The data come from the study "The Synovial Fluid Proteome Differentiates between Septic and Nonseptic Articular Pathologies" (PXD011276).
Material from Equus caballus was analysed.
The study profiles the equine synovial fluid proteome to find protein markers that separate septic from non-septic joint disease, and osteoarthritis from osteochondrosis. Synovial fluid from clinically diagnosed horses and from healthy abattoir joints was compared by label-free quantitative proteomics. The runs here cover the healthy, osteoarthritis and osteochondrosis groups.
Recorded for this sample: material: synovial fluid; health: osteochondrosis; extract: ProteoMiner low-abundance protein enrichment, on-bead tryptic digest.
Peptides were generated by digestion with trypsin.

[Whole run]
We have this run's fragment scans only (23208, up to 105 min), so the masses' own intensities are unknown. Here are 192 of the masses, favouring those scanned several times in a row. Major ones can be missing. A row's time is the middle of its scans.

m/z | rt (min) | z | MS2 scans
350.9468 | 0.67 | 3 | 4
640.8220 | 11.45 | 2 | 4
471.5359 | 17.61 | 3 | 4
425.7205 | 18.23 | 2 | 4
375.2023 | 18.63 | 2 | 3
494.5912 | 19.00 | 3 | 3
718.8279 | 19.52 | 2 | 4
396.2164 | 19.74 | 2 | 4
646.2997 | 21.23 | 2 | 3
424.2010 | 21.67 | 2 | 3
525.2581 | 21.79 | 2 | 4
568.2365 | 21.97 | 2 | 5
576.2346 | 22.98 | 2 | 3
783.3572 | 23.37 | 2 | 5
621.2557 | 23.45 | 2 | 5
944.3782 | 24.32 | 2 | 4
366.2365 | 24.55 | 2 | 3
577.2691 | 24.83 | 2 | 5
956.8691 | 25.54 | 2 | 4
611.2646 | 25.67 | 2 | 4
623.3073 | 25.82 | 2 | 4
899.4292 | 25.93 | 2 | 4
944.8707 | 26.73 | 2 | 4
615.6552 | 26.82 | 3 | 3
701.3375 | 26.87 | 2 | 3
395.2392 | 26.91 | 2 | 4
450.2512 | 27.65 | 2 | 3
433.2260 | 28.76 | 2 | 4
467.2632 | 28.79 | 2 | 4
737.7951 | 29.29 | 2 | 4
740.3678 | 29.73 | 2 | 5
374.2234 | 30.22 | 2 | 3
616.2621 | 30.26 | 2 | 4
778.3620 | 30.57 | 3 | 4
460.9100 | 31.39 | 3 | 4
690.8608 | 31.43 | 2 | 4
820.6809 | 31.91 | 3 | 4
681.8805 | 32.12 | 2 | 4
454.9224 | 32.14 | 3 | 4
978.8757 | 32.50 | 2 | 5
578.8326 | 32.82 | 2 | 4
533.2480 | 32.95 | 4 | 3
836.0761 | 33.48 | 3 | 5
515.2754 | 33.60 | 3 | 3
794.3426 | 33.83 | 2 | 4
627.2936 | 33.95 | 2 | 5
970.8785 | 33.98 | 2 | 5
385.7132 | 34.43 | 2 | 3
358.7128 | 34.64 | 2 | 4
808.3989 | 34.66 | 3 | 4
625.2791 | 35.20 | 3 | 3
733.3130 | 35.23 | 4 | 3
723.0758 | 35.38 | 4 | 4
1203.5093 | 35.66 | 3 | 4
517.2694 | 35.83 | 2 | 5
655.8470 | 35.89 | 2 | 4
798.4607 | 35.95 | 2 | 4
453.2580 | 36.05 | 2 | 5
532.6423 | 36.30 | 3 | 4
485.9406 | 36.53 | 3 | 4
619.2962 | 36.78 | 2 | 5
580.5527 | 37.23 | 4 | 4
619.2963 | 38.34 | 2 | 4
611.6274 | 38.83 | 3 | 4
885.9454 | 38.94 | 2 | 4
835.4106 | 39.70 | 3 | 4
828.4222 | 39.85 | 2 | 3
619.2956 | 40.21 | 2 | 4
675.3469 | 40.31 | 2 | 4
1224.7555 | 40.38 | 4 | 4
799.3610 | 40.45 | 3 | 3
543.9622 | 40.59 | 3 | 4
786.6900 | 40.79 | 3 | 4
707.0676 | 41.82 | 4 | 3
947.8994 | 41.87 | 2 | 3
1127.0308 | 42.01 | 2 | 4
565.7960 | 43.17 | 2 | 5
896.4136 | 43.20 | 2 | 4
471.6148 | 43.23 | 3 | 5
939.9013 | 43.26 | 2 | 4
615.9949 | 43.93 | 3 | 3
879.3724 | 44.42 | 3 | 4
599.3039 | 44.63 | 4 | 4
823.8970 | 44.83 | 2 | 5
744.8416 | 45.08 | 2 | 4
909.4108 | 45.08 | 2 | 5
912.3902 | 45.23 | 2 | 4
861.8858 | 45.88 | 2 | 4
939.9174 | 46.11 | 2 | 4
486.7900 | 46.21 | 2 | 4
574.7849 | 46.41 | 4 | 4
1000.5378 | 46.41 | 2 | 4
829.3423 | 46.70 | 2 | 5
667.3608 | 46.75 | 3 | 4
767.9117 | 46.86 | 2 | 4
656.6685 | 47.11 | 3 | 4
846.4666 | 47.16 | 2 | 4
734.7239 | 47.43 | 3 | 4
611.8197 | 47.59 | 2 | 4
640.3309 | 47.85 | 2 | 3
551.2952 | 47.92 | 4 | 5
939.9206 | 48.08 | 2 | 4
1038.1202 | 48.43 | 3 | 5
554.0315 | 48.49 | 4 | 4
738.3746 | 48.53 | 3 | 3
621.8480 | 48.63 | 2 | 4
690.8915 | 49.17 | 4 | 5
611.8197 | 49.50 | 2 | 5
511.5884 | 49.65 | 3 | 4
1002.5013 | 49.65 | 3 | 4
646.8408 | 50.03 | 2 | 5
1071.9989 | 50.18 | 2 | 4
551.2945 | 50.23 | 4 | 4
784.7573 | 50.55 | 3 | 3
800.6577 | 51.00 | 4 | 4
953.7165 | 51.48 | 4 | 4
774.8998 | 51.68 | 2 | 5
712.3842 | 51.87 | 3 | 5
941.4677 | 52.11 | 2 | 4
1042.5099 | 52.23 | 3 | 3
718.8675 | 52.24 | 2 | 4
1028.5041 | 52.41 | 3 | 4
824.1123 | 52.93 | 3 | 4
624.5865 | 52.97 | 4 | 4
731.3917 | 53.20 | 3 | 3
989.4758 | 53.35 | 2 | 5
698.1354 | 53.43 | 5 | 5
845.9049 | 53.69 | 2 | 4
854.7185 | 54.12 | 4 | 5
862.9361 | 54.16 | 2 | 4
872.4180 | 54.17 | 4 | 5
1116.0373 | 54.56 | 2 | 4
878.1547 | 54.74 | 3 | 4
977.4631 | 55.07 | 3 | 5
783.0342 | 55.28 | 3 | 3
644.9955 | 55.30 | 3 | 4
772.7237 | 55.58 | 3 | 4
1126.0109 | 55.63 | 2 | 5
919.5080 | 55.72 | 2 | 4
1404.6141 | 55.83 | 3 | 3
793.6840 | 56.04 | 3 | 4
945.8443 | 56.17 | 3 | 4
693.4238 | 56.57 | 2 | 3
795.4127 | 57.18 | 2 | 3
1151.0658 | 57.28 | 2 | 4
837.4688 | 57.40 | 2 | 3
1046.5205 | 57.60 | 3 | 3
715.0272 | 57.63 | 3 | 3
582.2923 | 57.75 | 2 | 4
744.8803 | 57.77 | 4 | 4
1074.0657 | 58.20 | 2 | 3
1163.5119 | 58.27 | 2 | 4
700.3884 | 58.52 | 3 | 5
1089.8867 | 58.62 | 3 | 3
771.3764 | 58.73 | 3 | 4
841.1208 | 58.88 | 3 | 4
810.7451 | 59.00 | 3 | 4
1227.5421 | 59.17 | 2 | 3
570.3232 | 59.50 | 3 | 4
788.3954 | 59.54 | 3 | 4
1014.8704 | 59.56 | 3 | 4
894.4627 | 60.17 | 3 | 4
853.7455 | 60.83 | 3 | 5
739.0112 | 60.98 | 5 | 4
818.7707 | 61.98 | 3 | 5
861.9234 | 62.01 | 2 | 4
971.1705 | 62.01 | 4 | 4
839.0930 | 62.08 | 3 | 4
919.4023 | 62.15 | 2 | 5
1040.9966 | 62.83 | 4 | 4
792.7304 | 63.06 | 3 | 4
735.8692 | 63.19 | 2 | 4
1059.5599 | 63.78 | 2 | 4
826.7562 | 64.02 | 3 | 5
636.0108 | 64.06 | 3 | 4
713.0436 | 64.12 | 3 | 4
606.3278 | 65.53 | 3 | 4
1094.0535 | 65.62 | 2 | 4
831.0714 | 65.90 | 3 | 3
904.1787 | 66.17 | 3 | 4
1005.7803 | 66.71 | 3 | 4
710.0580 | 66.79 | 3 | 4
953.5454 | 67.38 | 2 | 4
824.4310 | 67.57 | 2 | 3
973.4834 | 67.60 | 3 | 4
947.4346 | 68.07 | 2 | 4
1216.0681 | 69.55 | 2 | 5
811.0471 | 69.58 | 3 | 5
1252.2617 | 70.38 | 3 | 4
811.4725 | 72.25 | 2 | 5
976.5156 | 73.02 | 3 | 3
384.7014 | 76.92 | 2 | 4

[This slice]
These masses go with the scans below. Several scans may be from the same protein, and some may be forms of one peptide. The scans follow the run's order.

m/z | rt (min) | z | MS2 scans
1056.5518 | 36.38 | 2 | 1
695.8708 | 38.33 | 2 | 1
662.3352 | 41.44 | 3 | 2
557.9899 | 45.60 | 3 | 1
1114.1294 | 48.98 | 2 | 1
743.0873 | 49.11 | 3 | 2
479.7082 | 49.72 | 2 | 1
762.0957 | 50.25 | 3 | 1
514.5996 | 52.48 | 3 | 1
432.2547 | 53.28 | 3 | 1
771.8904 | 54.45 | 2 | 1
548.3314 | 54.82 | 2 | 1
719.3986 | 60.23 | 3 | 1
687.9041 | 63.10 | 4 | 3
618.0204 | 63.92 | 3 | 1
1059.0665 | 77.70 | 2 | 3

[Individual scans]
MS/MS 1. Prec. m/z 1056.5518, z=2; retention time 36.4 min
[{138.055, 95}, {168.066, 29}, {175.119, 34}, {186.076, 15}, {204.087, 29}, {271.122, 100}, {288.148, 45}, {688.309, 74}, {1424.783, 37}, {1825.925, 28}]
Interpretation: MRPSTDTLVVTVENSHGLR (tentative, 60%)
Fragment ions: 175.12 (y1), 1424.78 (y13), 288.15 (b2), 688.31 (b6), 271.12 (b2-NH3)

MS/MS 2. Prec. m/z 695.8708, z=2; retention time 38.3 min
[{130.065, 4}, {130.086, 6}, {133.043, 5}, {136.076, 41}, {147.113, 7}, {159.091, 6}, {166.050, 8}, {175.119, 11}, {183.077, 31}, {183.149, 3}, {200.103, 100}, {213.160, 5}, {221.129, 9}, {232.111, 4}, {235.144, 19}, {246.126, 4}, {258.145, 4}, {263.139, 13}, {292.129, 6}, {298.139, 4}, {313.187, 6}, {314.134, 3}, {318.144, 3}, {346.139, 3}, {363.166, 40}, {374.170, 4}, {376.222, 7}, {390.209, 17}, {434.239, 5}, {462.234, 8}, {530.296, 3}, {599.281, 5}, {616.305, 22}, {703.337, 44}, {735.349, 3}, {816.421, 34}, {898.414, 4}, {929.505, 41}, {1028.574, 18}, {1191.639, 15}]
Interpretation: AQYVLISPEAGSR (firm, 99%)
Fragment ions: 175.12 (y1), 390.21 (y4), 616.31 (y6), 703.34 (y7), 816.42 (y8), 929.51 (y9), 1028.57 (y10), 1191.64 (y11), 200.10 (b2), 363.17 (b3), 462.23 (b4), 599.28 (y6-NH3), 183.08 (b2-NH3), 346.14 (b3-NH3), 434.24 (a4), 213.16 (int. VL), 235.14 (int. YV-CO), 263.14 (int. YV), 292.13 (int. QY), 298.14 (int. PEA), 314.13 (int. SPE), 376.22 (int. YVL), 136.08 (immonium Y)

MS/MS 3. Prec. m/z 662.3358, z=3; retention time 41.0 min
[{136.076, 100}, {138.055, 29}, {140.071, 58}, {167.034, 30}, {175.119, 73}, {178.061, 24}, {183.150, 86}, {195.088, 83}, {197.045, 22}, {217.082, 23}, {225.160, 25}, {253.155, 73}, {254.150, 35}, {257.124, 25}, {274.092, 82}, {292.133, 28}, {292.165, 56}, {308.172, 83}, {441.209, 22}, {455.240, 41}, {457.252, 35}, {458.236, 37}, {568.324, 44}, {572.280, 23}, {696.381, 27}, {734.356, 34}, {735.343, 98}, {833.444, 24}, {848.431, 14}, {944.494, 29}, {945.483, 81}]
Interpretation: GHLFLQTDQPIYNPGQ(+0.98)R (good, 85%) / GHLFLQTDQPIYN(+0.98)PGQR (speculative, 10%)
Fragment ions under the best match: 175.12 (y1), 458.24 (y4), 572.28 (y5), 735.34 (y6), 848.43 (y7), 945.48 (y8), 195.09 (b2), 308.17 (b3), 455.24 (b4), 568.32 (b5), 696.38 (b6), 441.21 (y4-NH3), 217.08 (int. TD), 136.08 (immonium Y)

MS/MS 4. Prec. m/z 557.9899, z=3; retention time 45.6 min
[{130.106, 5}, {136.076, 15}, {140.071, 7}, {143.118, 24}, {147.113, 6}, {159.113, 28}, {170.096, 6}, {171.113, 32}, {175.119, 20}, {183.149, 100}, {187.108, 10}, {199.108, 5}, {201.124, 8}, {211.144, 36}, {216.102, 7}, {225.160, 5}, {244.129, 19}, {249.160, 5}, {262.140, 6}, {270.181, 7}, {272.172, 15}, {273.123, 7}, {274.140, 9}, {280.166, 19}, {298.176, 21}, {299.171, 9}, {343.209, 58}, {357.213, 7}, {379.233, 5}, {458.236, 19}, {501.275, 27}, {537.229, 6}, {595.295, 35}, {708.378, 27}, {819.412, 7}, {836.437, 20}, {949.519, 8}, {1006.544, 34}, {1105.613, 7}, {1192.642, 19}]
Interpretation: LGVPLSVGLQLHDAPR (firm, 99%)
Fragment ions: 175.12 (y1), 272.17 (y2), 343.21 (y3), 458.24 (y4), 595.30 (y5), 708.38 (y6), 836.44 (y7), 949.52 (y8), 1006.54 (y9), 1105.61 (y10), 1192.64 (y11), 171.11 (b2), 270.18 (b3), 819.41 (y7-NH3), 143.12 (a2), 159.11 (int. SV-CO), 183.15 (int. PL-CO), 187.11 (int. SV), 201.12 (int. LS), 211.14 (int. PL), 244.13 (int. SVG), 280.17 (int. PLS-H2O), 298.18 (int. PLS), 299.17 (int. GLQ), 357.21 (int. LSVG)

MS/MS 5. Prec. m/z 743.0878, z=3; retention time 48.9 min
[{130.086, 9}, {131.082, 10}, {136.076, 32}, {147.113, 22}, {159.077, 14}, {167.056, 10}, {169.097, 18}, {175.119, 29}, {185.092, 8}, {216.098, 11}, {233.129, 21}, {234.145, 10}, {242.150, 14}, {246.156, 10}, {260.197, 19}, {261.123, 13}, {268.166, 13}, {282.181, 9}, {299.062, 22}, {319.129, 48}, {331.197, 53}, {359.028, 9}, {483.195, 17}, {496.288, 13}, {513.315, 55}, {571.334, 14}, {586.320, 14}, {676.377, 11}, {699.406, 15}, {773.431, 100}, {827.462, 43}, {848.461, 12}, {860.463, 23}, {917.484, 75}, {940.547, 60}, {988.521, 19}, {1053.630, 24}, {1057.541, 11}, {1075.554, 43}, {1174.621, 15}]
Interpretation: KTVQELQLLVSAGSPYPAVAR (firm, 99%)
Fragment ions: 175.12 (y1), 246.16 (y2), 513.32 (y5), 676.38 (y6), 773.43 (y7), 860.46 (y8), 917.48 (y9), 988.52 (y10), 1075.55 (y11), 1174.62 (y12), 586.32 (b5), 699.41 (b6), 827.46 (b7), 940.55 (b8), 1053.63 (b9), 496.29 (y5-NH3), 1057.54 (y11-H2O), 131.08 (int. SA-CO), 159.08 (int. SA), 169.10 (int. PA), 185.09 (int. SP), 216.10 (int. SAG), 233.13 (int. PY-CO), 242.15 (int. LQ), 261.12 (int. PY), 268.17 (int. PAV), 136.08 (immonium Y)

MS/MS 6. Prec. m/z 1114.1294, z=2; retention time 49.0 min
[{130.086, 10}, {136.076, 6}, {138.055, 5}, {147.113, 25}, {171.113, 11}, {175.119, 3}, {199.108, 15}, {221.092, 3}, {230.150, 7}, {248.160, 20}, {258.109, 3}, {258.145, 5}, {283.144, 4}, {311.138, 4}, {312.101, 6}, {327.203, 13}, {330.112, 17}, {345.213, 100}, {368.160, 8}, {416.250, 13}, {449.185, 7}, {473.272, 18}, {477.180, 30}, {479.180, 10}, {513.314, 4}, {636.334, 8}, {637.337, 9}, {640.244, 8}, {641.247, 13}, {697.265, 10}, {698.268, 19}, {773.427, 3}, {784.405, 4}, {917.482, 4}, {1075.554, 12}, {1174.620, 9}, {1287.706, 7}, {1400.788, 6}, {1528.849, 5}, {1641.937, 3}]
Same neutral mass as scan 5, at another charge and at about the same time. Recurring here: scan 5's y1, y5, y7, y9, y11 and y12.
Interpretation: KTVQELQLLVSAGSPYPAVAR (firm, 99%)
Fragment ions: 175.12 (y1), 513.31 (y5), 773.43 (y7), 917.48 (y9), 1075.55 (y11), 1174.62 (y12), 1287.71 (y13), 1400.79 (y14), 1528.85 (y15), 1641.94 (y16), 230.15 (b2), 136.08 (immonium Y)

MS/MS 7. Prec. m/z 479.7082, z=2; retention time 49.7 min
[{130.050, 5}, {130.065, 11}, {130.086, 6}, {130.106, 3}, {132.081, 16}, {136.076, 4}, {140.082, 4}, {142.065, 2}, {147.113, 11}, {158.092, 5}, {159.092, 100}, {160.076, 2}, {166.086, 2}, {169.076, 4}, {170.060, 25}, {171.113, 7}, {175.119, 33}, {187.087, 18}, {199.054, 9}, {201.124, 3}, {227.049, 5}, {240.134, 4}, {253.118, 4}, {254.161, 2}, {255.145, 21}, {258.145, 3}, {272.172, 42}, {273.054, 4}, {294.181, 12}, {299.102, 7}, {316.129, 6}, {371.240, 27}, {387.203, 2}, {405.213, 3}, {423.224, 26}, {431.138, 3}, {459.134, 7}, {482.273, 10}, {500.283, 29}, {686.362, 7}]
Interpretation: C(+39.99)EWEVPR (fair, 75%)
Fragment ions: 175.12 (y1), 272.17 (y2), 371.24 (y3), 500.28 (y4), 686.36 (y5), 273.05 (b2), 459.13 (b3), 158.09 (y1-NH3), 254.16 (y2-H2O), 255.15 (y2-NH3), 482.27 (y4-H2O), 431.14 (a3), 316.13 (int. EW), 159.09 (immonium W)

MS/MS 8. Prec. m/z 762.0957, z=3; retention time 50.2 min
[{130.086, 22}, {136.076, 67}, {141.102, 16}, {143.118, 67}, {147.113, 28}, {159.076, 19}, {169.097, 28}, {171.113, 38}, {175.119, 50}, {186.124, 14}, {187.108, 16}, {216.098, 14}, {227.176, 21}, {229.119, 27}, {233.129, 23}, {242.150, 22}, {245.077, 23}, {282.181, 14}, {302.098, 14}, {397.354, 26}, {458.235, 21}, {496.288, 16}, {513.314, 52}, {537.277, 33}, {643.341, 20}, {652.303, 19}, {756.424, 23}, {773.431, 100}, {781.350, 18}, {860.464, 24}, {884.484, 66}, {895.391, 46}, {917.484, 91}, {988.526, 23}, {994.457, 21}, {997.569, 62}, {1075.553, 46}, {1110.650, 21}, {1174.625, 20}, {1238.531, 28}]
Compared with scan 6, this peptide measures about 57.02 Da heavier. Shared peaks include that scan's y1, y5, y7, y9, y11 and y12.
Interpretation: (+57.02)-KTVQELQLLVSAGSPYPAVAR (fair, 65%) / K(+57.02)TVQELQLLVSAGSPYPAVAR (speculative, 20%)
Fragment ions under the best match: 175.12 (y1), 513.31 (y5), 773.43 (y7), 860.46 (y8), 917.48 (y9), 988.53 (y10), 1075.55 (y11), 1174.63 (y12), 186.12 (b1), 643.34 (b5), 756.42 (b6), 884.48 (b7), 997.57 (b8), 1110.65 (b9), 496.29 (b4-H2O), 141.10 (int. PA-CO), 143.12 (int. AV-CO), 159.08 (int. SA), 169.10 (int. PA), 171.11 (int. AV), 187.11 (int. VS), 216.10 (int. SAG), 227.18 (int. LL), 242.15 (int. LQ), 136.08 (immonium Y)

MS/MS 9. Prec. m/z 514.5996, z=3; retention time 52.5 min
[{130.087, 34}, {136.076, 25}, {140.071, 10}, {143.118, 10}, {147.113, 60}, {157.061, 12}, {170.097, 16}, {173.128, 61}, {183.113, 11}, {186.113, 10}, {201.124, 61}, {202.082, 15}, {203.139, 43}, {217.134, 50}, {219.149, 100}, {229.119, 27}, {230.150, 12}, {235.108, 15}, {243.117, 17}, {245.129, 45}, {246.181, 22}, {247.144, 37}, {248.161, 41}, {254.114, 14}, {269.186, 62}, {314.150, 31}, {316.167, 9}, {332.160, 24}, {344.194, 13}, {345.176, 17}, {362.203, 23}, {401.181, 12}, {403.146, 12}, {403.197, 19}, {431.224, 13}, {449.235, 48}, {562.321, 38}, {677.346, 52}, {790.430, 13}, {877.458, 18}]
Interpretation: FVSSPFSLDLSNTK (firm, 99%)
Fragment ions: 147.11 (y1), 248.16 (y2), 362.20 (y3), 449.24 (y4), 562.32 (y5), 677.35 (y6), 790.43 (y7), 877.46 (y8), 247.14 (b2), 130.09 (y1-NH3), 230.15 (y2-H2O), 344.19 (y3-H2O), 345.18 (y3-NH3), 431.22 (y4-H2O), 316.17 (b3-H2O), 403.20 (b4-H2O), 219.15 (a2), 173.13 (int. SL-CO), 183.11 (int. SL-H2O), 201.12 (int. SL), 202.08 (int. SN), 217.13 (int. PF-CO), 229.12 (int. LD), 235.11 (int. FS), 245.13 (int. PF), 314.15 (int. SPF-H2O), 332.16 (int. SPF)

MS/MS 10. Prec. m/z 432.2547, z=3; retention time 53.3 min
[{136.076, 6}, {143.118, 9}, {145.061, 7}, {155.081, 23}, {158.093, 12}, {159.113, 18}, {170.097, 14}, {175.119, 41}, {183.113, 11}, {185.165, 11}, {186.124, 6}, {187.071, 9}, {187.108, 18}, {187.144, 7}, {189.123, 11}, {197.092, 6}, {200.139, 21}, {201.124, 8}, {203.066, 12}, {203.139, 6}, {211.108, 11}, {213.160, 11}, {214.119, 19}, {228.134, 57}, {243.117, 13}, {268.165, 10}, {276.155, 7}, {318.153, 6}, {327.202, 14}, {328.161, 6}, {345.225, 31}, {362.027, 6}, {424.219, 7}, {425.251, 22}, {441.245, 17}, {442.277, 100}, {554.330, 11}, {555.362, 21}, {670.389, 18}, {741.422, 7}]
Interpretation: LNVNIADLPGLR (firm, 99%)
Fragment ions: 175.12 (y1), 345.23 (y3), 442.28 (y4), 555.36 (y5), 670.39 (y6), 741.42 (y7), 228.13 (b2), 327.20 (b3), 441.25 (b4), 554.33 (b5), 158.09 (y1-NH3), 425.25 (y4-NH3), 211.11 (b2-NH3), 424.22 (b4-NH3), 200.14 (a2), 155.08 (int. PG), 186.12 (int. NV-CO), 187.07 (int. AD), 214.12 (int. NV), 268.17 (int. LPG), 328.16 (int. NVN)

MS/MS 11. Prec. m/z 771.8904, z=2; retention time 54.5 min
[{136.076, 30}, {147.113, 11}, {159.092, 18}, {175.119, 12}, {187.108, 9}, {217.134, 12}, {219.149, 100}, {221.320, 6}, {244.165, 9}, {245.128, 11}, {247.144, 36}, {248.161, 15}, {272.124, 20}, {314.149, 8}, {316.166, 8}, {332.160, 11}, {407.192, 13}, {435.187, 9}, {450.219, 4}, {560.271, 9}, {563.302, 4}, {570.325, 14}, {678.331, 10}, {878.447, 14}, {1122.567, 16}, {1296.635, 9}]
Against scan 9, this peptide measures about 0.99 Da heavier. Recurring here: scan 9's b2, y1 and y2. Shifted by that mass: scan 9's y4 to 450.22, y5 to 563.30, y6 to 678.33, y8 to 878.45.
Interpretation: FVSSPFSLDLSN(+0.98)TK (firm, 98%)
Fragment ions: 147.11 (y1), 248.16 (y2), 450.22 (y4), 563.30 (y5), 678.33 (y6), 878.45 (y8), 1122.57 (y10), 1296.64 (y12), 247.14 (b2), 316.17 (b3-H2O), 219.15 (a2), 187.11 (int. VS), 217.13 (int. PF-CO), 245.13 (int. PF), 272.12 (int. SSP), 314.15 (int. SPF-H2O), 332.16 (int. SPF), 560.27 (int. PFSLD)

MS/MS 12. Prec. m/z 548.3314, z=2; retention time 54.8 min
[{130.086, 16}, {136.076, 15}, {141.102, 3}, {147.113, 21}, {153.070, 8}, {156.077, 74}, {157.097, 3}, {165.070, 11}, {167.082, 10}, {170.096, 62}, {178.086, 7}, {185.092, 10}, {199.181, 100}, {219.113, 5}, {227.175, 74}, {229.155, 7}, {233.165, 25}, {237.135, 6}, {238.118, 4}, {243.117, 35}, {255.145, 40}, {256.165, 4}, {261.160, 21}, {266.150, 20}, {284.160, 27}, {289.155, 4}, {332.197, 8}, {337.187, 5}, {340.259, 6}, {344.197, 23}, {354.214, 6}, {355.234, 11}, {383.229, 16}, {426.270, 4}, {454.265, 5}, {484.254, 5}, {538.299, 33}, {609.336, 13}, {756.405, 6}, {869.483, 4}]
Interpretation: LLLFAPSVVH (firm, 99%)
Fragment ions: 156.08 (y1), 255.15 (y2), 354.21 (y3), 538.30 (y5), 609.34 (y6), 756.41 (y7), 869.48 (y8), 227.18 (b2), 340.26 (b3), 237.14 (y2-H2O), 199.18 (a2), 157.10 (int. PS-CO), 167.08 (int. PS-H2O), 185.09 (int. PS), 219.11 (int. FA), 233.17 (int. LF-CO), 261.16 (int. LF), 266.15 (int. PSV-H2O), 284.16 (int. PSV), 332.20 (int. LFA), 383.23 (int. PSVV)

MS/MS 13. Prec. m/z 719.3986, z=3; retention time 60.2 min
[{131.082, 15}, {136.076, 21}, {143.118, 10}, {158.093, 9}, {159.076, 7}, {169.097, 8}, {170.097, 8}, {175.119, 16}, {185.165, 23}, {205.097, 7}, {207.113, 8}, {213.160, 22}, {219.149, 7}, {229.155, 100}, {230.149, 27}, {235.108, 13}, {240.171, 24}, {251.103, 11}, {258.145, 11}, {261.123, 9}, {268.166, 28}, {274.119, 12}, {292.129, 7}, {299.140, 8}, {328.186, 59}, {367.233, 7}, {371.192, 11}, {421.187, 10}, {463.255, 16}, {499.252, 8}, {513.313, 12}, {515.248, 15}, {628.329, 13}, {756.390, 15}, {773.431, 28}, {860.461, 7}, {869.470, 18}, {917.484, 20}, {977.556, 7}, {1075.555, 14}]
Against scan 5, the neutral mass is about 71.07 Da lighter. Shared peaks include that scan's y1, y5, y7, y8, y9 and y11. Moved by the same mass: scan 5's b5 to 515.25 (b4 here), b6 to 628.33 (b5 here), b7 to 756.39 (b6 here), b8 to 869.47 (b7 here).
Interpretation: (+57.02)-TVQELQLLVSAGSPYPAVAR (good, 90%)
Fragment ions: 175.12 (y1), 513.31 (y5), 773.43 (y7), 860.46 (y8), 917.48 (y9), 1075.56 (y11), 159.08 (b1), 258.15 (b2), 515.25 (b4), 628.33 (b5), 756.39 (b6), 869.47 (b7), 158.09 (y1-NH3), 131.08 (a1), 230.15 (a2), 268.17 (int. PAV), 371.19 (int. QEL), 499.25 (int. QELQ), 136.08 (immonium Y)

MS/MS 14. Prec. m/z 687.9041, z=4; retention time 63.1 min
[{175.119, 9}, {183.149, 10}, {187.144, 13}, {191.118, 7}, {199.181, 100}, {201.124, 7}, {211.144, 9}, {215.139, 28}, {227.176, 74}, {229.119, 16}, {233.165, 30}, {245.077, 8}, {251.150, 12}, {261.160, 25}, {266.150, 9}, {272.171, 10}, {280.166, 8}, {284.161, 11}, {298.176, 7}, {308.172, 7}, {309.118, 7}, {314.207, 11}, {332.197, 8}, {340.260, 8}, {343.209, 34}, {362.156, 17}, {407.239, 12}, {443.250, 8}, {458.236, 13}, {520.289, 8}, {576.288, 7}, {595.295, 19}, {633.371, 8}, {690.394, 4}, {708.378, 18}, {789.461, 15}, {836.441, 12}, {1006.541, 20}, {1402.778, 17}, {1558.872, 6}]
Compared with scan 4, this peptide measures about 1076.64 Da heavier. Recurring here: that scan's y1, y2, y3, y4, y5, y6, y7 and y9.
Interpretation: LLLFAPSVVHLGVPLSVGLQLHDAPR (good, 90%)
Fragment ions: 175.12 (y1), 272.17 (y2), 343.21 (y3), 458.24 (y4), 595.30 (y5), 708.38 (y6), 836.44 (y7), 1006.54 (y9), 1402.78 (y13), 1558.87 (y15), 227.18 (b2), 340.26 (b3), 199.18 (a2), 183.15 (int. PL-CO), 201.12 (int. LS), 211.14 (int. PL), 233.17 (int. LF-CO), 251.15 (int. HL), 261.16 (int. LF), 266.15 (int. PSV-H2O), 280.17 (int. PLS-H2O), 284.16 (int. PSV), 298.18 (int. PLS), 308.17 (int. HLG), 332.20 (int. LFA), 407.24 (int. VHLG), 520.29 (int. PSVVH), 633.37 (int. PSVVHL)

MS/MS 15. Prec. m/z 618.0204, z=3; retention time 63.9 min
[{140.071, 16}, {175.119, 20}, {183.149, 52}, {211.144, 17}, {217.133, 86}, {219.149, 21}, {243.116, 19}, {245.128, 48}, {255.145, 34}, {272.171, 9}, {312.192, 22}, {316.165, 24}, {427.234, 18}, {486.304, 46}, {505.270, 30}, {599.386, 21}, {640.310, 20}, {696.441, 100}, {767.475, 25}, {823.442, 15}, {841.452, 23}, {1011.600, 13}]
Interpretation: QPFVQGLAPFAPITLPR (good, 90%)
Fragment ions: 175.12 (y1), 272.17 (y2), 486.30 (y4), 599.39 (y5), 696.44 (y6), 767.48 (y7), 1011.60 (y9), 841.45 (b8), 255.15 (y2-NH3), 640.31 (b6-NH3), 823.44 (b8-H2O), 183.15 (int. PI-CO), 211.14 (int. PI), 217.13 (int. PF-CO), 245.13 (int. PF), 312.19 (int. PIT), 316.17 (int. APF)

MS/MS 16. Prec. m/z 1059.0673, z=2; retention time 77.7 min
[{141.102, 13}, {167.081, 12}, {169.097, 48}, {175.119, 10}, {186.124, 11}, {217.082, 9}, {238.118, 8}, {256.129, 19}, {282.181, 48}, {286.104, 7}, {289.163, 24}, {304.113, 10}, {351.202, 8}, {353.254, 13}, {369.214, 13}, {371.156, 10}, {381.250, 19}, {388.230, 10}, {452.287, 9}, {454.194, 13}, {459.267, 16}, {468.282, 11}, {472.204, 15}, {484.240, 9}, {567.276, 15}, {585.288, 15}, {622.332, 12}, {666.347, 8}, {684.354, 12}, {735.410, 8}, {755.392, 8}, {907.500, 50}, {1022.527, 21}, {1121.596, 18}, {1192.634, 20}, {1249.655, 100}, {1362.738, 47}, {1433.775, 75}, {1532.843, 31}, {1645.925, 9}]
Interpretation: TDSPALVALGAVDTALYAVGGR (firm, 99%)
Fragment ions: 175.12 (y1), 289.16 (y3), 388.23 (y4), 459.27 (y5), 622.33 (y6), 735.41 (y7), 907.50 (y9), 1022.53 (y10), 1121.60 (y11), 1192.63 (y12), 1249.66 (y13), 1362.74 (y14), 1433.78 (y15), 1532.84 (y16), 1645.93 (y17), 217.08 (b2), 304.11 (b3), 472.20 (b5), 585.29 (b6), 684.35 (b7), 755.39 (b8), 286.10 (b3-H2O), 454.19 (b5-H2O), 567.28 (b6-H2O), 666.35 (b7-H2O), 141.10 (int. PA-CO), 169.10 (int. PA), 238.12 (int. SPA-H2O), 256.13 (int. SPA), 282.18 (int. PAL), 369.21 (int. SPAL), 371.16 (int. DSPA), 381.25 (int. PALV), 452.29 (int. PALVA)

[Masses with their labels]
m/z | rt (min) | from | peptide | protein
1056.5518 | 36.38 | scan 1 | MRPSTDTLVVTVENSHGLR (uncertain) | C4a anaphylatoxin (A0A9L0R7H5), if the peptide is right
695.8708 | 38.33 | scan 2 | AQYVLISPEAGSR | GPLD1
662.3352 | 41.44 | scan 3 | GHLFLQTDQPIYNPGQ(+0.98)R (site uncertain) | C4a anaphylatoxin (A0A9L0R7H5)
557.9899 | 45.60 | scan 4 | LGVPLSVGLQLHDAPR | C4a anaphylatoxin (A0A9L0R7H5)
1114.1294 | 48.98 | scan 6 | KTVQELQLLVSAGSPYPAVAR | C4a anaphylatoxin (A0A9L0R7H5)
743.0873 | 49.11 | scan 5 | KTVQELQLLVSAGSPYPAVAR | C4a anaphylatoxin (A0A9L0R7H5)
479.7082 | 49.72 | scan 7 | C(+39.99)EWEVPR (uncertain) | Sushi domain-containing protein (F6YWC0), if the peptide is right
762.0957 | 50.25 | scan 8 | (+57.02)-KTVQELQLLVSAGSPYPAVAR (site uncertain) | C4a anaphylatoxin (A0A9L0R7H5)
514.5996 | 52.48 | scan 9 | FVSSPFSLDLSNTK | C4a anaphylatoxin (A0A9L0R7H5)
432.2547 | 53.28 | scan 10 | LNVNIADLPGLR | C4a anaphylatoxin (A0A9L0R7H5)
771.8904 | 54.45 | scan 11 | FVSSPFSLDLSN(+0.98)TK | C4a anaphylatoxin (A0A9L0R7H5)
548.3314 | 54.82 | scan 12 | LLLFAPSVVH | C4a anaphylatoxin (A0A9L0R7H5)
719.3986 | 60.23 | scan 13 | (+57.02)-TVQELQLLVSAGSPYPAVAR | C4a anaphylatoxin (A0A9L0R7H5)
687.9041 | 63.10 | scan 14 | LLLFAPSVVHLGVPLSVGLQLHDAPR | C4a anaphylatoxin (A0A9L0R7H5)
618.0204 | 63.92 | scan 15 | QPFVQGLAPFAPITLPR | AGT
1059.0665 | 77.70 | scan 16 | TDSPALVALGAVDTALYAVGGR | C4a anaphylatoxin (A0A9L0R7H5)

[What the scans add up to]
- Scans 3, 4, 5, 6, 8, 9, 10, 11, 12, 13, 14 and 16: 9 peptides of C4a anaphylatoxin (LOC100059239, A0A9L0R7H5). These scans cover residues 23-48, 139-155, 326-337, 362-375, 438-458 and 593-614 of its 1744 residues. Scan 1 may belong here too.